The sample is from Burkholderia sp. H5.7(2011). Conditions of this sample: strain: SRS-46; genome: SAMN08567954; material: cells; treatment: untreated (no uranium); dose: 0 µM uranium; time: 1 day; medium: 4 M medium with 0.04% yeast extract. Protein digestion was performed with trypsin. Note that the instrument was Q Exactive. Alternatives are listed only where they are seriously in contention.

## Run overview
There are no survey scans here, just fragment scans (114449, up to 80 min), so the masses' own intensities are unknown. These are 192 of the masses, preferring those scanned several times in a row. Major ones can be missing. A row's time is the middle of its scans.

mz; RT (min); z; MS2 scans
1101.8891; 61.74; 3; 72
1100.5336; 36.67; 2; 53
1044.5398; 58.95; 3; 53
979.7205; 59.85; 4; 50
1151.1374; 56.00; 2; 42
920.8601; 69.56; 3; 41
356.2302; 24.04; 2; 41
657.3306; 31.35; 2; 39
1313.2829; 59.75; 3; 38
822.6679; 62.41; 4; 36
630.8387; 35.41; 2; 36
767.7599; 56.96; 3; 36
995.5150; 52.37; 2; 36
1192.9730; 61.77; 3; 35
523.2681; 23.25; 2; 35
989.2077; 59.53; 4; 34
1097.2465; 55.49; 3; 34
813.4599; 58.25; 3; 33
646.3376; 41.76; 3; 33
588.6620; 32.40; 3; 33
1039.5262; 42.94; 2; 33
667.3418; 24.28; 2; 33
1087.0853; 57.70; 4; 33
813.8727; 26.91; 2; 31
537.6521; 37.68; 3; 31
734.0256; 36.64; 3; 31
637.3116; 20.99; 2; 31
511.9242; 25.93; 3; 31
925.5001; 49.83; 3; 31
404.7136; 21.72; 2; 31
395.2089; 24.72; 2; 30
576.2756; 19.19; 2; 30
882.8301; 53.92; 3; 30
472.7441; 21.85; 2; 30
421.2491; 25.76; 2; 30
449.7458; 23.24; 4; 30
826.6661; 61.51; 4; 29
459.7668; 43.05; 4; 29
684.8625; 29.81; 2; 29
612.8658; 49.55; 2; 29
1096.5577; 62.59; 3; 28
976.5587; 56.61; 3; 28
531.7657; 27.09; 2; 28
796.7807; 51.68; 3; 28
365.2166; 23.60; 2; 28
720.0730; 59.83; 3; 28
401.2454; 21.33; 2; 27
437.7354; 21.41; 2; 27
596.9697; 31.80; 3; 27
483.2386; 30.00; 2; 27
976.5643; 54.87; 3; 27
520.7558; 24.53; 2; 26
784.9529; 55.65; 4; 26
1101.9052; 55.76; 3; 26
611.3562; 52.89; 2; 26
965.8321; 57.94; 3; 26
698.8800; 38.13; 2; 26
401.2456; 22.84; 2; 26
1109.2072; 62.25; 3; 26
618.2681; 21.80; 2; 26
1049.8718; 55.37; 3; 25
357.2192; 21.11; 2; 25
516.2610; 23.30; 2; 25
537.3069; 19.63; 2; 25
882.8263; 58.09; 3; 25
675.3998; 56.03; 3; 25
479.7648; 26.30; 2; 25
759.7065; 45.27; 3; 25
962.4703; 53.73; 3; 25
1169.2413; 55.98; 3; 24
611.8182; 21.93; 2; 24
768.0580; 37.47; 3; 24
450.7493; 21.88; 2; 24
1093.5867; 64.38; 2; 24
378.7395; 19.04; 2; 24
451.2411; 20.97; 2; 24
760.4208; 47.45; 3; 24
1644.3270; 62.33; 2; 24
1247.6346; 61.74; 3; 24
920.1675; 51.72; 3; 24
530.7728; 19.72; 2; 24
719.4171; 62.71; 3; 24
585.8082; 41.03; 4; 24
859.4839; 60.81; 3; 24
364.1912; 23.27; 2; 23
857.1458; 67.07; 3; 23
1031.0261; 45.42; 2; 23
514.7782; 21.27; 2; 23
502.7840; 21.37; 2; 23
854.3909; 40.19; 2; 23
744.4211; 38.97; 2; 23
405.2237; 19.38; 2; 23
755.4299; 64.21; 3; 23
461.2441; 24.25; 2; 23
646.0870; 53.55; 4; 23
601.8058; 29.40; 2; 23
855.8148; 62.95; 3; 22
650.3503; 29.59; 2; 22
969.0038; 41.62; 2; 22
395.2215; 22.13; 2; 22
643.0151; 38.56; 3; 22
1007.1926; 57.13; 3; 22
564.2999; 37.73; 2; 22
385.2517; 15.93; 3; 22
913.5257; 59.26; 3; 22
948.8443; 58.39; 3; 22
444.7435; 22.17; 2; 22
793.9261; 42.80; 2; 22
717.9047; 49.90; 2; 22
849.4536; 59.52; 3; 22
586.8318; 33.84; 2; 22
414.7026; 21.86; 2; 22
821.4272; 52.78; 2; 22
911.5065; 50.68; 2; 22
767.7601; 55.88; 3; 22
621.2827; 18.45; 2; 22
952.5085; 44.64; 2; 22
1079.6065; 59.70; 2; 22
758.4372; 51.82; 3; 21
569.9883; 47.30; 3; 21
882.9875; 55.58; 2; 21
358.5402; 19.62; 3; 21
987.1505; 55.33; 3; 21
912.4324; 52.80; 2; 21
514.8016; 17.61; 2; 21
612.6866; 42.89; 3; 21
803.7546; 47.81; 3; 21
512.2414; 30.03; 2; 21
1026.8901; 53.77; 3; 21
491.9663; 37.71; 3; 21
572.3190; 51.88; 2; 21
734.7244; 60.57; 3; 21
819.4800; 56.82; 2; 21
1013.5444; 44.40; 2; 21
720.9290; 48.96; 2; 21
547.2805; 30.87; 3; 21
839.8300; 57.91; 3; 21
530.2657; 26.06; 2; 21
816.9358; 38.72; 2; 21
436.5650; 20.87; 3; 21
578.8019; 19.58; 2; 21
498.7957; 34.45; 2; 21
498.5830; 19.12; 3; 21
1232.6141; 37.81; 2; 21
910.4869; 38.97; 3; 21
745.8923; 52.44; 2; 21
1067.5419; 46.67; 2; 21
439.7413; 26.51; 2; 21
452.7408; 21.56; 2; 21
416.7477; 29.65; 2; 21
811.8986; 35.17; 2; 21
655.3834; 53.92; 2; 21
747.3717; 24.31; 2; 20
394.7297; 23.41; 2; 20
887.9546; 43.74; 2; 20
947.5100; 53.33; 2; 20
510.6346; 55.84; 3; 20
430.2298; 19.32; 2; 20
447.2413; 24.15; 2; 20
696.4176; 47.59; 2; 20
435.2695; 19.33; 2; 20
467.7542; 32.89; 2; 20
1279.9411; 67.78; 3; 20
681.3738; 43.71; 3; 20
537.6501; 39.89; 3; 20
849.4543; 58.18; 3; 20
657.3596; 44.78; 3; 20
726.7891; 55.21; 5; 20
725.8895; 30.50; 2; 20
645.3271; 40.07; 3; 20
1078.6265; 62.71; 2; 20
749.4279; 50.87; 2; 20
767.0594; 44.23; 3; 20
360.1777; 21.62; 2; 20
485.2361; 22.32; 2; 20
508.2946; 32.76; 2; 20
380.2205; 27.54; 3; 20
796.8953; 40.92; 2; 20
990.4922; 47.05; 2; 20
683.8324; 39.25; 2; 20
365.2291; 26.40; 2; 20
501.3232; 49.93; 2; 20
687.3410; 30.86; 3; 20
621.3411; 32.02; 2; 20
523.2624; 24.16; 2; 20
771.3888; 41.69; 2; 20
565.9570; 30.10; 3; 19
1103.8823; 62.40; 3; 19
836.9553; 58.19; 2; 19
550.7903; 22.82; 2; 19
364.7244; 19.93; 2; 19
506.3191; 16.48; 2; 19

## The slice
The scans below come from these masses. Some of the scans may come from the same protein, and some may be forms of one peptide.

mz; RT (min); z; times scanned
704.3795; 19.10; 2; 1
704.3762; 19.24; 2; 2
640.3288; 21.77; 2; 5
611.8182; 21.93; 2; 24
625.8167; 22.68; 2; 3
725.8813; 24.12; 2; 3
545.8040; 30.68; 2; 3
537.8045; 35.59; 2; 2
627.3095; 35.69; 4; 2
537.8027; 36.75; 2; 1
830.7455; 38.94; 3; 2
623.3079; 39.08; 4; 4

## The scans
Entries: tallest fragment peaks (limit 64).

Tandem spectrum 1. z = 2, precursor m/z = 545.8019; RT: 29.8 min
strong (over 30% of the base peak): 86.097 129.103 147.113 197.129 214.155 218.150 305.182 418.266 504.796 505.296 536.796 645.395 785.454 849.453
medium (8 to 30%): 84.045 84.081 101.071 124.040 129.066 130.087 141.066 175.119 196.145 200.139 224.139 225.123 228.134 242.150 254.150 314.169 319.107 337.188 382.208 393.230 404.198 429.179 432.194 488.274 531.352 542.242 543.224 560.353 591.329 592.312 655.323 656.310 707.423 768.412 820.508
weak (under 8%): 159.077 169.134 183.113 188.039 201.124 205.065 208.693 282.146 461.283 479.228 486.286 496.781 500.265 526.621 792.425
Fragment annotation: y1 +K at 147.113, y2 +A at 218.150, y3 +S at 305.182, y4 +I at 418.266, y5 +I at 531.352, y6 +N at 645.395, y7 +M[Oxidation] at 792.425, y8 +G at 849.453, b2 +QL at 242.150, y1-H2O at 129.103, y1-NH3 at 130.087, y2-H2O at 200.139, y2-NH3 at 201.124, y8-CH4SO at 785.454, b2-H2O at 224.139, b2-NH3 at 225.123, b3-NH3 at 282.146, b4-CH4SO at 382.208, b4-NH3 at 429.179, b5-H2O at 542.242, b5-NH3 at 543.224, b6-H2O at 655.323, b6-NH3 at 656.310, b7-H2O at 768.412, a1 at 101.071, a2 at 214.155, prec-H2O++ at 536.796, int GM[Oxidation] at 205.065, int NI at 228.134, int GM[Oxidation]N at 319.107, int LGM[Oxidation]N at 432.194, imm Q-NH3 at 84.045, imm K-NH3 at 84.081, imm L/I at 86.097
Suggested sequence: QLGM[Oxidation]NIISAK, probability 99%
Source protein: ABC transporter (WJ33_09160, A0A103QP50, Burkholderia ubonensis)
Likely co-fragmented peptide: GTILFVGTKR (2+, m/z 546.33): b2 at 159.077, y1 at 175.119, y4 at 461.283, y5 at 560.353, y6 at 707.423, y7 at 820.508

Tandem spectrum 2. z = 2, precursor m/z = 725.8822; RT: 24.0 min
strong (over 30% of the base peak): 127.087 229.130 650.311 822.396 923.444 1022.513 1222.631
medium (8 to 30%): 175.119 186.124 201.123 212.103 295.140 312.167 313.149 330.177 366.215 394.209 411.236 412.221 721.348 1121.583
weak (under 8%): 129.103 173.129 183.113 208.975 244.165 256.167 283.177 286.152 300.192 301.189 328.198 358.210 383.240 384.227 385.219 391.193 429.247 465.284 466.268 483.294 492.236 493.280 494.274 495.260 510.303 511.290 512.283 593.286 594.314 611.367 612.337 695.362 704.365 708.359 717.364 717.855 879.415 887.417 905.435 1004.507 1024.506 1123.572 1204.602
Fragment annotation: y1 +R at 175.119, y3 +SE at 391.193, y5 +TT at 593.286, y6 +G at 650.311, y7 +A at 721.348, y8 +T at 822.396, y9 +T at 923.444, y10 +V at 1022.513, y11 +V at 1121.583, y12 +T at 1222.631, b2 +GK[Carbamyl] at 229.130, b3 +T at 330.177, b4 +V at 429.247, y2-H2O at 286.152, y9-H2O at 905.435, y10-H2O at 1004.507, b2-NH3 at 212.103, b3-H2O at 312.167, b3-NH3 at 313.149, b4-H2O at 411.236, b4-NH3 at 412.221, b5-H2O at 510.303, b5-NH3 at 511.290, b6-NH3 at 612.337, prec-NH3++ at 717.364, int TV-CO at 173.129, int TV-H2O at 183.113, int TV at 201.123, int TVV at 300.192
Suggested sequence: GK[Carbamyl]TVVTTAGTTSER, probability 85%
Source protein: ABC transporter (WJ33_09160, A0A103QP50, Burkholderia ubonensis)

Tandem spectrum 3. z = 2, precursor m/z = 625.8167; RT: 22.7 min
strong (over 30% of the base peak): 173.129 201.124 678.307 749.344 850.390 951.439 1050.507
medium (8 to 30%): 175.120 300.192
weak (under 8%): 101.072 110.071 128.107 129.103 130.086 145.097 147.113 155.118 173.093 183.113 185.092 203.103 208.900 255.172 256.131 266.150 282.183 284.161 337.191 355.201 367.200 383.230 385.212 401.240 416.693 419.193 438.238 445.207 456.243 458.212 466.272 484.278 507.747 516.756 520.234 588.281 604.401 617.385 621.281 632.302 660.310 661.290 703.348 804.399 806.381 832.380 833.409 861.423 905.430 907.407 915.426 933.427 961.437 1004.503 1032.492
Fragment annotation: y1 +R at 175.120, y3 +S[Formyl]E at 419.193, y4 +T at 520.234, y5 +T at 621.281, y6 +G at 678.307, y7 +A at 749.344, y8 +T at 850.390, y9 +T at 951.439, y10 +V at 1050.507, b2 +TV at 201.124, b3 +V at 300.192, b4 +T at 401.240, y8-H2O at 832.380, y8-H2O++ at 416.693, y9-H2O at 933.427, y10-H2O at 1032.492, y10-H2O++ at 516.756, b2-H2O at 183.113, b3-H2O at 282.183, b4-H2O at 383.230, b5-H2O at 484.278, a2 at 173.129, int TA-CO at 145.097, int TA at 173.093, int TT-H2O at 185.092, int TT at 203.103
Suggested sequence: TVVTTAGTTS[Formyl]ER, probability 80%; else TVVTTAGTT[Formyl]SER, probability 5%
Source protein: ABC transporter (WJ33_09160, A0A103QP50, Burkholderia ubonensis)

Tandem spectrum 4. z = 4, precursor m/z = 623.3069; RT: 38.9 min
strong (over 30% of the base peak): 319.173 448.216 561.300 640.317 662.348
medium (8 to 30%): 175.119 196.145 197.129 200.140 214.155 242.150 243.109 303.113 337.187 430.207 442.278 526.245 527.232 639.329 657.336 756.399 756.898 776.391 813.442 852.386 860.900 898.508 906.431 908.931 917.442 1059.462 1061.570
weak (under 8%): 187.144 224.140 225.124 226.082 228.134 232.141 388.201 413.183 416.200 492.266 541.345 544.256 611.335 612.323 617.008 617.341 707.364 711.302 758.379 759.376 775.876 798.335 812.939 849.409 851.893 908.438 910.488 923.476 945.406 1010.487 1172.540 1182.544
Fragment annotation: y1 +R at 175.119, y2 +G at 232.141, y3 +S at 319.173, y4 +E at 448.216, y5 +L at 561.300, y6 +T at 662.348, y7 +N at 776.391, y9 +SF at 1010.487, y11 +GD at 1182.544, y16++ at 860.900, y17++ +I at 917.442, b2 +QL at 242.150, b5 +GMN at 544.256, b6 +I at 657.336, y4-H2O at 430.207, y7-H2O at 758.379, y8-NH3 at 906.431, y16-H2O++ at 851.893, y16-NH3++ at 852.386, y17-H2O++ at 908.438, y17-NH3++ at 908.931, b2-H2O at 224.140, b2-NH3 at 225.124, b4-NH3 at 413.183, b5-H2O at 526.245, b5-NH3 at 527.232, b6-H2O at 639.329, b6-NH3 at 640.317, b9-H2O at 910.488, b16-NH3++ at 849.409, a2 at 214.155, int AK at 200.140, int NI at 228.134, int GMN at 303.113, int LGMN at 416.200
Suggested sequence: QLGMNIISAKDHGDSFNTLESGR, probability 99%
Source protein: ABC transporter (WJ33_09160, A0A103QP50, Burkholderia ubonensis)

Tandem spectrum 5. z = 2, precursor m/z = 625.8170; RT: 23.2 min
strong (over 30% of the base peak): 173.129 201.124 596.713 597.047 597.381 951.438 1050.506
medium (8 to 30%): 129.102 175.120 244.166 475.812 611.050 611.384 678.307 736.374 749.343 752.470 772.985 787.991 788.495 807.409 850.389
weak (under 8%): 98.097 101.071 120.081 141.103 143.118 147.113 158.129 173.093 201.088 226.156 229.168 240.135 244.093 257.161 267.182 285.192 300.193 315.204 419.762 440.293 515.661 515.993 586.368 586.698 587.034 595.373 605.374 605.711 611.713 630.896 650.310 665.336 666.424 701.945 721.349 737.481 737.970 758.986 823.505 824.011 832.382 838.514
Fragment annotation: y1 +R at 175.120, y6 at 678.307, y7 +A at 749.343, y8 +T at 850.389, y9 +T at 951.438, y10 +V at 1050.506, b2 +TV at 201.124, b3 +V at 300.193, y8-H2O at 832.382, a2 at 173.129
Suggested sequence: TVVTTAGTTS[Formyl]ER, probability 40%; else TVVTTAGT[Formyl]TSER, probability 25%; else TVVTTAGTT[Formyl]SER, probability 25%
Source protein: ABC transporter (WJ33_09160, A0A103QP50, Burkholderia ubonensis)

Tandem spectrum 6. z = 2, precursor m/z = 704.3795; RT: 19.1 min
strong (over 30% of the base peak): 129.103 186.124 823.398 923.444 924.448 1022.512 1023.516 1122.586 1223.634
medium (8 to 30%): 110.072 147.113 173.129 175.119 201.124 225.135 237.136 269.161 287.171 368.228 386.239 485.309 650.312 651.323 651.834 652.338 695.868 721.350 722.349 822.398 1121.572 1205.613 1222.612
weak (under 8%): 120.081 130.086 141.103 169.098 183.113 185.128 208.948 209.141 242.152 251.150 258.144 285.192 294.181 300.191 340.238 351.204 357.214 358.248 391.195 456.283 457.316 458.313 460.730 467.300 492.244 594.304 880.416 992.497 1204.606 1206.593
Relative to scan 2, the neutral mass is about 43.01 Da lighter. Shared peaks include that scan's y1, y3, y6, y7, y8, y9, y10 and y11. Shifted by that mass: that scan's b2 to 186.124, b3 to 287.171, b4 to 386.239.
Fragment annotation: y1 +R at 175.119, y3 +SE at 391.195, y4 +T at 492.244, y6 +GT at 650.312, y7 +A at 721.350, y8 +T at 822.398, y9 +T at 923.444, y10 +V at 1022.512, y11 +V at 1121.572, b2 +GK at 186.124, b3 +T at 287.171, b4 +V at 386.239, b5 +V at 485.309, y12-NH3 at 1205.613, b2-NH3 at 169.098, b3-H2O at 269.161, b4-H2O at 368.228, b5-H2O at 467.300, a4 at 358.248, a5 at 457.316, prec-NH3++ at 695.868, int TVV at 300.191
Suggested sequence: GKTVVTTAGTTSER, probability 99%
Source protein: ABC transporter (WJ33_09160, A0A103QP50, Burkholderia ubonensis)

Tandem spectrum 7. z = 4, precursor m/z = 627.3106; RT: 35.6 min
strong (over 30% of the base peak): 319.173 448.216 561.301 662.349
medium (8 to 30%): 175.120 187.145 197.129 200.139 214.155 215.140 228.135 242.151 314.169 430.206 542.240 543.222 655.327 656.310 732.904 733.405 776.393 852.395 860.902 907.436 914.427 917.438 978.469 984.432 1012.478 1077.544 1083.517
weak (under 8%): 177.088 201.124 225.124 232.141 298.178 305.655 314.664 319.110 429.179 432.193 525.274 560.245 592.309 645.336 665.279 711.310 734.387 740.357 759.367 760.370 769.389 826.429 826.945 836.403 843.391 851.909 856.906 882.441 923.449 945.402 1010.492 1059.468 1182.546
Relative to scan 4, this peptide measures about 16.01 Da heavier. The peaks in common include that scan's y4, y5, y6, y7, y9, y11, y16++ and y17++.
Fragment annotation: y1 +R at 175.120, y2 +G at 232.141, y3 +S at 319.173, y4 +E at 448.216, y5 +L at 561.301, y6 +T at 662.349, y7 +N at 776.393, y9 +SF at 1010.492, y11 +GD at 1182.546, y16++ at 860.902, y17++ +I at 917.438, b2 +QL at 242.151, y4-H2O at 430.206, y7-NH3 at 759.367, b2-NH3 at 225.124, b4-NH3 at 429.179, b5-H2O at 542.240, b5-NH3 at 543.222, b6-H2O at 655.327, b6-NH3 at 656.310, b7-NH3 at 769.389, b14-NH3++ at 740.357, b16-H2O++ at 856.906, b17-NH3++ at 914.427, a2 at 214.155, int TL-CO at 187.145, int TL-H2O at 197.129, int AK at 200.139, int IS at 201.124, int TL at 215.140, int NI at 228.135, int GM[Oxidation]N at 319.110, int LGM[Oxidation]N at 432.193
Suggested sequence: QLGM[Oxidation]NIISAKDHGDSFNTLESGR, probability 99%
Source protein: ABC transporter (WJ33_09160, A0A103QP50, Burkholderia ubonensis)

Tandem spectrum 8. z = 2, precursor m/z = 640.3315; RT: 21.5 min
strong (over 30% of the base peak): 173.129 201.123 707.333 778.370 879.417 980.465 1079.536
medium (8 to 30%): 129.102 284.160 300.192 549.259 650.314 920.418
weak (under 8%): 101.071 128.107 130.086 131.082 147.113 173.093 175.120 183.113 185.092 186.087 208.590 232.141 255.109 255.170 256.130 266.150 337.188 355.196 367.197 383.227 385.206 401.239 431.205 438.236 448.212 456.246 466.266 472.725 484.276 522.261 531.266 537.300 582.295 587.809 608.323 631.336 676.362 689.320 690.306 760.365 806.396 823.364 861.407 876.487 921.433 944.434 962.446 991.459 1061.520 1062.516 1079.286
Fragment annotation: y1 +R at 175.120, y3 +SE[Carbamidomethyl] at 448.212, y4 +T at 549.259, y5 +T at 650.314, y6 +G at 707.333, y7 +A at 778.370, y8 +T at 879.417, y9 +T at 980.465, y10 +V at 1079.536, b2 +TV at 201.123, b3 +V at 300.192, b4 +T at 401.239, y6-H2O at 689.320, y6-NH3 at 690.306, y7-H2O at 760.365, y8-H2O at 861.407, y8-H2O++ at 431.205, y9-H2O at 962.446, y10-H2O at 1061.520, y10-NH3 at 1062.516, y10-H2O++ at 531.266, b2-H2O at 183.113, b4-H2O at 383.227, b5-H2O at 484.276, a2 at 173.129, int TA at 173.093
Suggested sequence: TVVTTAGTTSE[Carbamidomethyl]R, probability 70%
Source protein: ABC transporter (WJ33_09160, A0A103QP50, Burkholderia ubonensis), if the peptide is right

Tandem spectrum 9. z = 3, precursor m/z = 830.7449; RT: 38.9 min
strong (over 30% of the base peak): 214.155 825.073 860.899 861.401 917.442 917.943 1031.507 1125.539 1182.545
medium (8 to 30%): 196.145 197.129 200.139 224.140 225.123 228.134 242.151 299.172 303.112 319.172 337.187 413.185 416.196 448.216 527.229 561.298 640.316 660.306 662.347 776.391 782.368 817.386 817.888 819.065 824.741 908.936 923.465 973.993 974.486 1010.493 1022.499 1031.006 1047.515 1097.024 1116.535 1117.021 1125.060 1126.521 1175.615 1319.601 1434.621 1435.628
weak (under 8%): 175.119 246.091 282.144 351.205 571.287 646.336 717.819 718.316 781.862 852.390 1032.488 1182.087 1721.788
The same neutral mass as scan 4, in a different charge state and at about the same time. Shared peaks include that scan's y4, y5, y6, y7, y9, y11, y16++ and y17++.
Fragment annotation: y1 +R at 175.119, y3 +SG at 319.172, y4 +E at 448.216, y5 +L at 561.298, y6 +T at 662.347, y7 +N at 776.391, y8 +F at 923.465, y9 +S at 1010.493, y11 +GD at 1182.545, y12 +H at 1319.601, y12++ at 660.306, y13 +D at 1434.621, y13++ at 717.819, y14++ +K at 781.862, y15++ +A at 817.386, y16++ +S at 860.899, y17++ +I at 917.442, y18++ +I at 973.993, y19++ +N at 1031.006, b2 +QL at 242.151, b3 +G at 299.172, y16-NH3++ at 852.390, y17-NH3++ at 908.936, y19-NH3++ at 1022.499, y21-NH3++ at 1116.535, b2-H2O at 224.140, b2-NH3 at 225.123, b3-NH3 at 282.144, b4-NH3 at 413.185, b5-NH3 at 527.229, b6-NH3 at 640.316, b12-NH3++ at 646.336, a2 at 214.155, prec-H2O+++ at 824.741, prec-NH3+++ at 825.073, int AK at 200.139, int NI at 228.134, int MN at 246.091, int GMN at 303.112, int LGMN at 416.196, y13++ isotope at 718.316, y14++ isotope at 782.368, y15++ isotope at 817.888, y16++ isotope at 861.401, y17++ isotope at 917.943, y13 isotope at 1435.628
Suggested sequence: QLGMNIISAKDHGDSFNTLESGR, probability 99%
Source protein: ABC transporter (WJ33_09160, A0A103QP50, Burkholderia ubonensis)

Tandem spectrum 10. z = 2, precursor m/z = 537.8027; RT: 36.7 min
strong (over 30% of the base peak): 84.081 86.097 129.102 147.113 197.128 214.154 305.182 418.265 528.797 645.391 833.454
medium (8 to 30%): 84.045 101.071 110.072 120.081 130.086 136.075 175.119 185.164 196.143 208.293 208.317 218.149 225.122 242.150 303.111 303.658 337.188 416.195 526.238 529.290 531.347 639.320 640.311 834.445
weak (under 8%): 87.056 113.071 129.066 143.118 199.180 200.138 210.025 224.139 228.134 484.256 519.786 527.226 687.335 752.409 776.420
Against scan 1, this peptide measures about 16.00 Da lighter. Shared peaks include that scan's b2, y1, y2, y3, y4, y5 and y6. Shifted by that mass: scan 1's y8 to 833.454.
Fragment annotation: y1 +K at 147.113, y2 +A at 218.149, y3 +S at 305.182, y4 +I at 418.265, y5 +I at 531.347, y6 +N at 645.391, y8 +GM at 833.454, b2 +QL at 242.150, y1-H2O at 129.102, y1-NH3 at 130.086, y2-H2O at 200.138, b2-H2O at 224.139, b2-NH3 at 225.122, b5-H2O at 526.238, b5-NH3 at 527.226, b6-H2O at 639.320, b6-NH3 at 640.311, b7-H2O at 752.409, a1 at 101.071, a2 at 214.154, prec-H2O++ at 528.797, prec-NH3++ at 529.290, int NI at 228.134, int GMN at 303.111, int LGMN at 416.195, imm Q-NH3 at 84.045, imm K-NH3 at 84.081, imm L/I at 86.097, imm N at 87.056
Suggested sequence: QLGMNIISAK, probability 99%
Source protein: ABC transporter (WJ33_09160, A0A103QP50, Burkholderia ubonensis)

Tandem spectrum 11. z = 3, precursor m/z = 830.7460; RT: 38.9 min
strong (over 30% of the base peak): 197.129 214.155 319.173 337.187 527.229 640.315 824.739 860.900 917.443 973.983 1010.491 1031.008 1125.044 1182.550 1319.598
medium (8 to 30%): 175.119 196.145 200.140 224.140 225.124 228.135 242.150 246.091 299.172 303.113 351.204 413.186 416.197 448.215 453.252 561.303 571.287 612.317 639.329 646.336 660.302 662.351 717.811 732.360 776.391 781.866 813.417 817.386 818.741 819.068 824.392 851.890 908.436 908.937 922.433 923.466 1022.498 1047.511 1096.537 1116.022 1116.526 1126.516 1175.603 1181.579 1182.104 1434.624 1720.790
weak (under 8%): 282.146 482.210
The same precursor as scan 9 and at about the same time. Shared peaks include that scan's y13, y13++, y14++, y15++, y16++, y17++, y18++ and y19++.
Fragment annotation: y1 +R at 175.119, y3 +SG at 319.173, y4 +E at 448.215, y5 +L at 561.303, y6 +T at 662.351, y7 +N at 776.391, y8 +F at 923.466, y9 +S at 1010.491, y11 +GD at 1182.550, y12 +H at 1319.598, y12++ at 660.302, y13 +D at 1434.624, y13++ at 717.811, y14++ +K at 781.866, y15++ +A at 817.386, y16 +S at 1720.790, y16++ at 860.900, y17++ +I at 917.443, y18++ +I at 973.983, y19++ +N at 1031.008, y20++ +M at 1096.537, y21++ +G at 1125.044, y22++ +L at 1181.579, b2 +QL at 242.150, b3 +G at 299.172, y16-H2O++ at 851.890, y17-H2O++ at 908.436, y17-NH3++ at 908.937, y19-NH3++ at 1022.498, y21-H2O++ at 1116.022, y21-NH3++ at 1116.526, b2-H2O at 224.140, b2-NH3 at 225.124, b3-NH3 at 282.146, b4-NH3 at 413.186, b5-NH3 at 527.229, b6-H2O at 639.329, b6-NH3 at 640.315, b12-NH3++ at 646.336, b14-NH3++ at 732.360, a2 at 214.155, prec-H2O+++ at 824.739, int AK at 200.140, int NI at 228.135, int MN at 246.091, int GMN at 303.113, int LGMN at 416.197
Suggested sequence: QLGMNIISAKDHGDSFNTLESGR, probability 99%
Source protein: ABC transporter (WJ33_09160, A0A103QP50, Burkholderia ubonensis)

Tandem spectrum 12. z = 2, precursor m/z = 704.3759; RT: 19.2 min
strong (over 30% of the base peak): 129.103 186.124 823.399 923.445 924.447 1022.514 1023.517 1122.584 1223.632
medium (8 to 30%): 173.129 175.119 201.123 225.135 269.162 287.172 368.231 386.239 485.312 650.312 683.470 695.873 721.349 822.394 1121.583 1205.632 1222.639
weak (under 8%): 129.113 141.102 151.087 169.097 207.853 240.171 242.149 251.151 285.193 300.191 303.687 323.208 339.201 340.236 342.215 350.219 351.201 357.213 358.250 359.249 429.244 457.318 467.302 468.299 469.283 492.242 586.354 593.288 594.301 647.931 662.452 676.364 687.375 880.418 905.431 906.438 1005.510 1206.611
The same precursor as scan 6 and at about the same time. Shared peaks include that scan's y1, y4, y6, y7, y8, y9, y10 and y11.
Fragment annotation: y1 +R at 175.119, y4 +TSE at 492.242, y5 +T at 593.288, y6 +G at 650.312, y7 +A at 721.349, y8 +T at 822.394, y9 +T at 923.445, y10 +V at 1022.514, y11 +V at 1121.583, y12 +T at 1222.639, b2 +GK at 186.124, b3 +T at 287.172, b4 +V at 386.239, b5 +V at 485.312, b6 +T at 586.354, y9-H2O at 905.431, b2-NH3 at 169.097, b3-H2O at 269.162, b4-H2O at 368.231, b5-H2O at 467.302, int TVV at 300.191, imm R at 129.113
Suggested sequence: GKTVVTTAGTTSER, probability 99%
Source protein: ABC transporter (WJ33_09160, A0A103QP50, Burkholderia ubonensis)

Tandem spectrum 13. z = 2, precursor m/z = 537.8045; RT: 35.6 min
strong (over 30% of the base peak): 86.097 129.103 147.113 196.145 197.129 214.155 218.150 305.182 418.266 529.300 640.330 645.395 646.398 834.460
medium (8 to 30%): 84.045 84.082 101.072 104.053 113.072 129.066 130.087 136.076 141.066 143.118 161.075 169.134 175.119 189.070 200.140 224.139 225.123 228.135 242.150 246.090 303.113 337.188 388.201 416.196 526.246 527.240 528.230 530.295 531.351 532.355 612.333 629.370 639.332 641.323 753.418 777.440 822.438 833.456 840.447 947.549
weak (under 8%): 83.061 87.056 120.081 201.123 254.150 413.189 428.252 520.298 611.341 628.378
The same precursor as scan 10. Shared peaks include scan 10's b2, y1, y2, y3, y4, y5, y6 and y8.
Fragment annotation: y1 +K at 147.113, y2 +A at 218.150, y3 +S at 305.182, y4 +I at 418.266, y5 +I at 531.351, y6 +N at 645.395, y8 +GM at 833.456, b2 +QL at 242.150, y1-H2O at 129.103, y1-NH3 at 130.087, y2-H2O at 200.140, y2-NH3 at 201.123, b2-H2O at 224.139, b2-NH3 at 225.123, b4-NH3 at 413.189, b5-H2O at 526.246, b6-H2O at 639.332, a1 at 101.072, a2 at 214.155, int GM-CO at 161.075, int GM at 189.070, int NI at 228.135, int MN at 246.090, int GMN at 303.113, int LGMN at 416.196, int NIIS at 428.252, imm Q-NH3 at 84.045, imm K-NH3 at 84.082, imm L/I at 86.097, imm N at 87.056, imm M at 104.053
Suggested sequence: QLGMNIISAK, probability 99%
Source protein: ABC transporter (WJ33_09160, A0A103QP50, Burkholderia ubonensis)

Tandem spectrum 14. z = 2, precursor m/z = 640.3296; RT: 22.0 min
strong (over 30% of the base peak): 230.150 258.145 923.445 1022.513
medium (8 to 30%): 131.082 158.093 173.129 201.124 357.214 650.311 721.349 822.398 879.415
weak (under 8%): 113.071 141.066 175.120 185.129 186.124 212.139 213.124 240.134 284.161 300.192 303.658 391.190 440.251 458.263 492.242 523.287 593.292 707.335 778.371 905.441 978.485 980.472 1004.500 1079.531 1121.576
Relative to scan 12, this peptide measures about 128.09 Da lighter. Shared peaks include that scan's y4, y5, y6, y7, y8, y9, y10 and y11. Shifted by that mass: that scan's b4 to 258.145 (b2 here), b5 to 357.214 (b3 here), b6 to 458.263 (b4 here).
Fragment annotation: y1 +R at 175.120, y3 +SE at 391.190, y4 +T at 492.242, y5 +T at 593.292, y6 +G at 650.311, y7 +A at 721.349, y8 +T at 822.398, y9 +T at 923.445, y10 +V at 1022.513, y11 +V at 1121.576, b2 +[Carbamidomethyl]-TV at 258.145, b3 +V at 357.214, b4 +T at 458.263, y1-NH3 at 158.093, y9-H2O at 905.441, y10-H2O at 1004.500, b2-H2O at 240.134, b4-H2O at 440.251, a1 at 131.082, a2 at 230.150, int VT-CO at 173.129, int VT at 201.124, int VVT at 300.192
Suggested sequence: [Carbamidomethyl]-TVVTTAGTTSER, probability 80%
Source protein: ABC transporter (WJ33_09160, A0A103QP50, Burkholderia ubonensis), if the peptide is right

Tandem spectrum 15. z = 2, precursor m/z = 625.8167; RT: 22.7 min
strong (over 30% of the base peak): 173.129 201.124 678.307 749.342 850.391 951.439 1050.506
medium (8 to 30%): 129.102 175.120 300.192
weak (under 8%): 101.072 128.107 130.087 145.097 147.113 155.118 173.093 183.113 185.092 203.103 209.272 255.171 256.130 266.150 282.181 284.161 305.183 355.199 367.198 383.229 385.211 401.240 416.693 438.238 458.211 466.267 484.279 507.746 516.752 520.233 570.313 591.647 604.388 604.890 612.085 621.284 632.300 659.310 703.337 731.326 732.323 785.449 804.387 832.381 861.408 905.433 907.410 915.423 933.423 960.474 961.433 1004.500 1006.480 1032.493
Fragment annotation: y1 +R at 175.120, y4 +TS[Formyl]E at 520.233, y5 +T at 621.284, y6 +G at 678.307, y7 +A at 749.342, y8 +T at 850.391, y9 +T at 951.439, y10 +V at 1050.506, b2 +TV at 201.124, b3 +V at 300.192, b4 +T at 401.240, y7-H2O at 731.326, y7-NH3 at 732.323, y8-H2O at 832.381, y8-H2O++ at 416.693, y9-H2O at 933.423, y10-H2O at 1032.493, y10-H2O++ at 516.752, b2-H2O at 183.113, b3-H2O at 282.181, b4-H2O at 383.229, b5-H2O at 484.279, a2 at 173.129, int TA-CO at 145.097, int TA at 173.093, int TT-H2O at 185.092, int TT at 203.103
Suggested sequence: TVVTTAGTTS[Formyl]ER, probability 55%; else TVVTTAGTT[Formyl]SER, probability 30%
Source protein: ABC transporter (WJ33_09160, A0A103QP50, Burkholderia ubonensis)

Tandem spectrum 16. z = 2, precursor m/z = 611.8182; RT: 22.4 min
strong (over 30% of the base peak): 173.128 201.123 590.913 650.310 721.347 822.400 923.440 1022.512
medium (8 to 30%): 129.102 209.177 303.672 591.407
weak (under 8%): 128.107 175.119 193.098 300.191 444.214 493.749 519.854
Relative to scan 12, the neutral mass is about 185.12 Da lighter. The peaks in common include scan 12's y1, y6, y7, y8, y9 and y10. Shifted by that mass: that scan's b4 to 201.123 (b2 here), b5 to 300.191 (b3 here).
Fragment annotation: y1 +R at 175.119, y6 at 650.310, y7 +A at 721.347, y8 +T at 822.400, y9 +T at 923.440, y10 +V at 1022.512, b2 +TV at 201.123, b3 +V at 300.191, a2 at 173.128
Suggested sequence: TVVTTAGTTSER, probability 99%
Source protein: ABC transporter (WJ33_09160, A0A103QP50, Burkholderia ubonensis)

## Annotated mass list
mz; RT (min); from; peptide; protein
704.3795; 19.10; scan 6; GKTVVTTAGTTSER; ABC transporter (A0A103QP50)
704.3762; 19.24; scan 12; GKTVVTTAGTTSER; ABC transporter (A0A103QP50)
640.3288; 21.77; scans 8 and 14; [Carbamidomethyl]-TVVTTAGTTSER (uncertain); ABC transporter (A0A103QP50), if the peptide is right
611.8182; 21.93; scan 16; TVVTTAGTTSER; ABC transporter (A0A103QP50)
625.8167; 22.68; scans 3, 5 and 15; TVVTTAGTTS[Formyl]ER (site uncertain); ABC transporter (A0A103QP50)
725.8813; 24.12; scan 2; GK[Carbamyl]TVVTTAGTTSER; ABC transporter (A0A103QP50)
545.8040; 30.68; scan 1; QLGM[Oxidation]NIISAK; ABC transporter (A0A103QP50)
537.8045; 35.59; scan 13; QLGMNIISAK; ABC transporter (A0A103QP50)
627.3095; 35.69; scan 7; QLGM[Oxidation]NIISAKDHGDSFNTLESGR; ABC transporter (A0A103QP50)
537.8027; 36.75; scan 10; QLGMNIISAK; ABC transporter (A0A103QP50)
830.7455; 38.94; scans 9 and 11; QLGMNIISAKDHGDSFNTLESGR; ABC transporter (A0A103QP50)
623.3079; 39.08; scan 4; QLGMNIISAKDHGDSFNTLESGR; ABC transporter (A0A103QP50)

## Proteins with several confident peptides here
- Scans 1, 2, 3, 4, 5, 6, 7, 9, 10, 11, 12, 13, 15 and 16: 4 peptides of ABC transporter (WJ33_09160, A0A103QP50, Burkholderia ubonensis). These scans cover residues 148-161 and 171-193 of its 297 residues. Scans 8 and 14 may belong here too.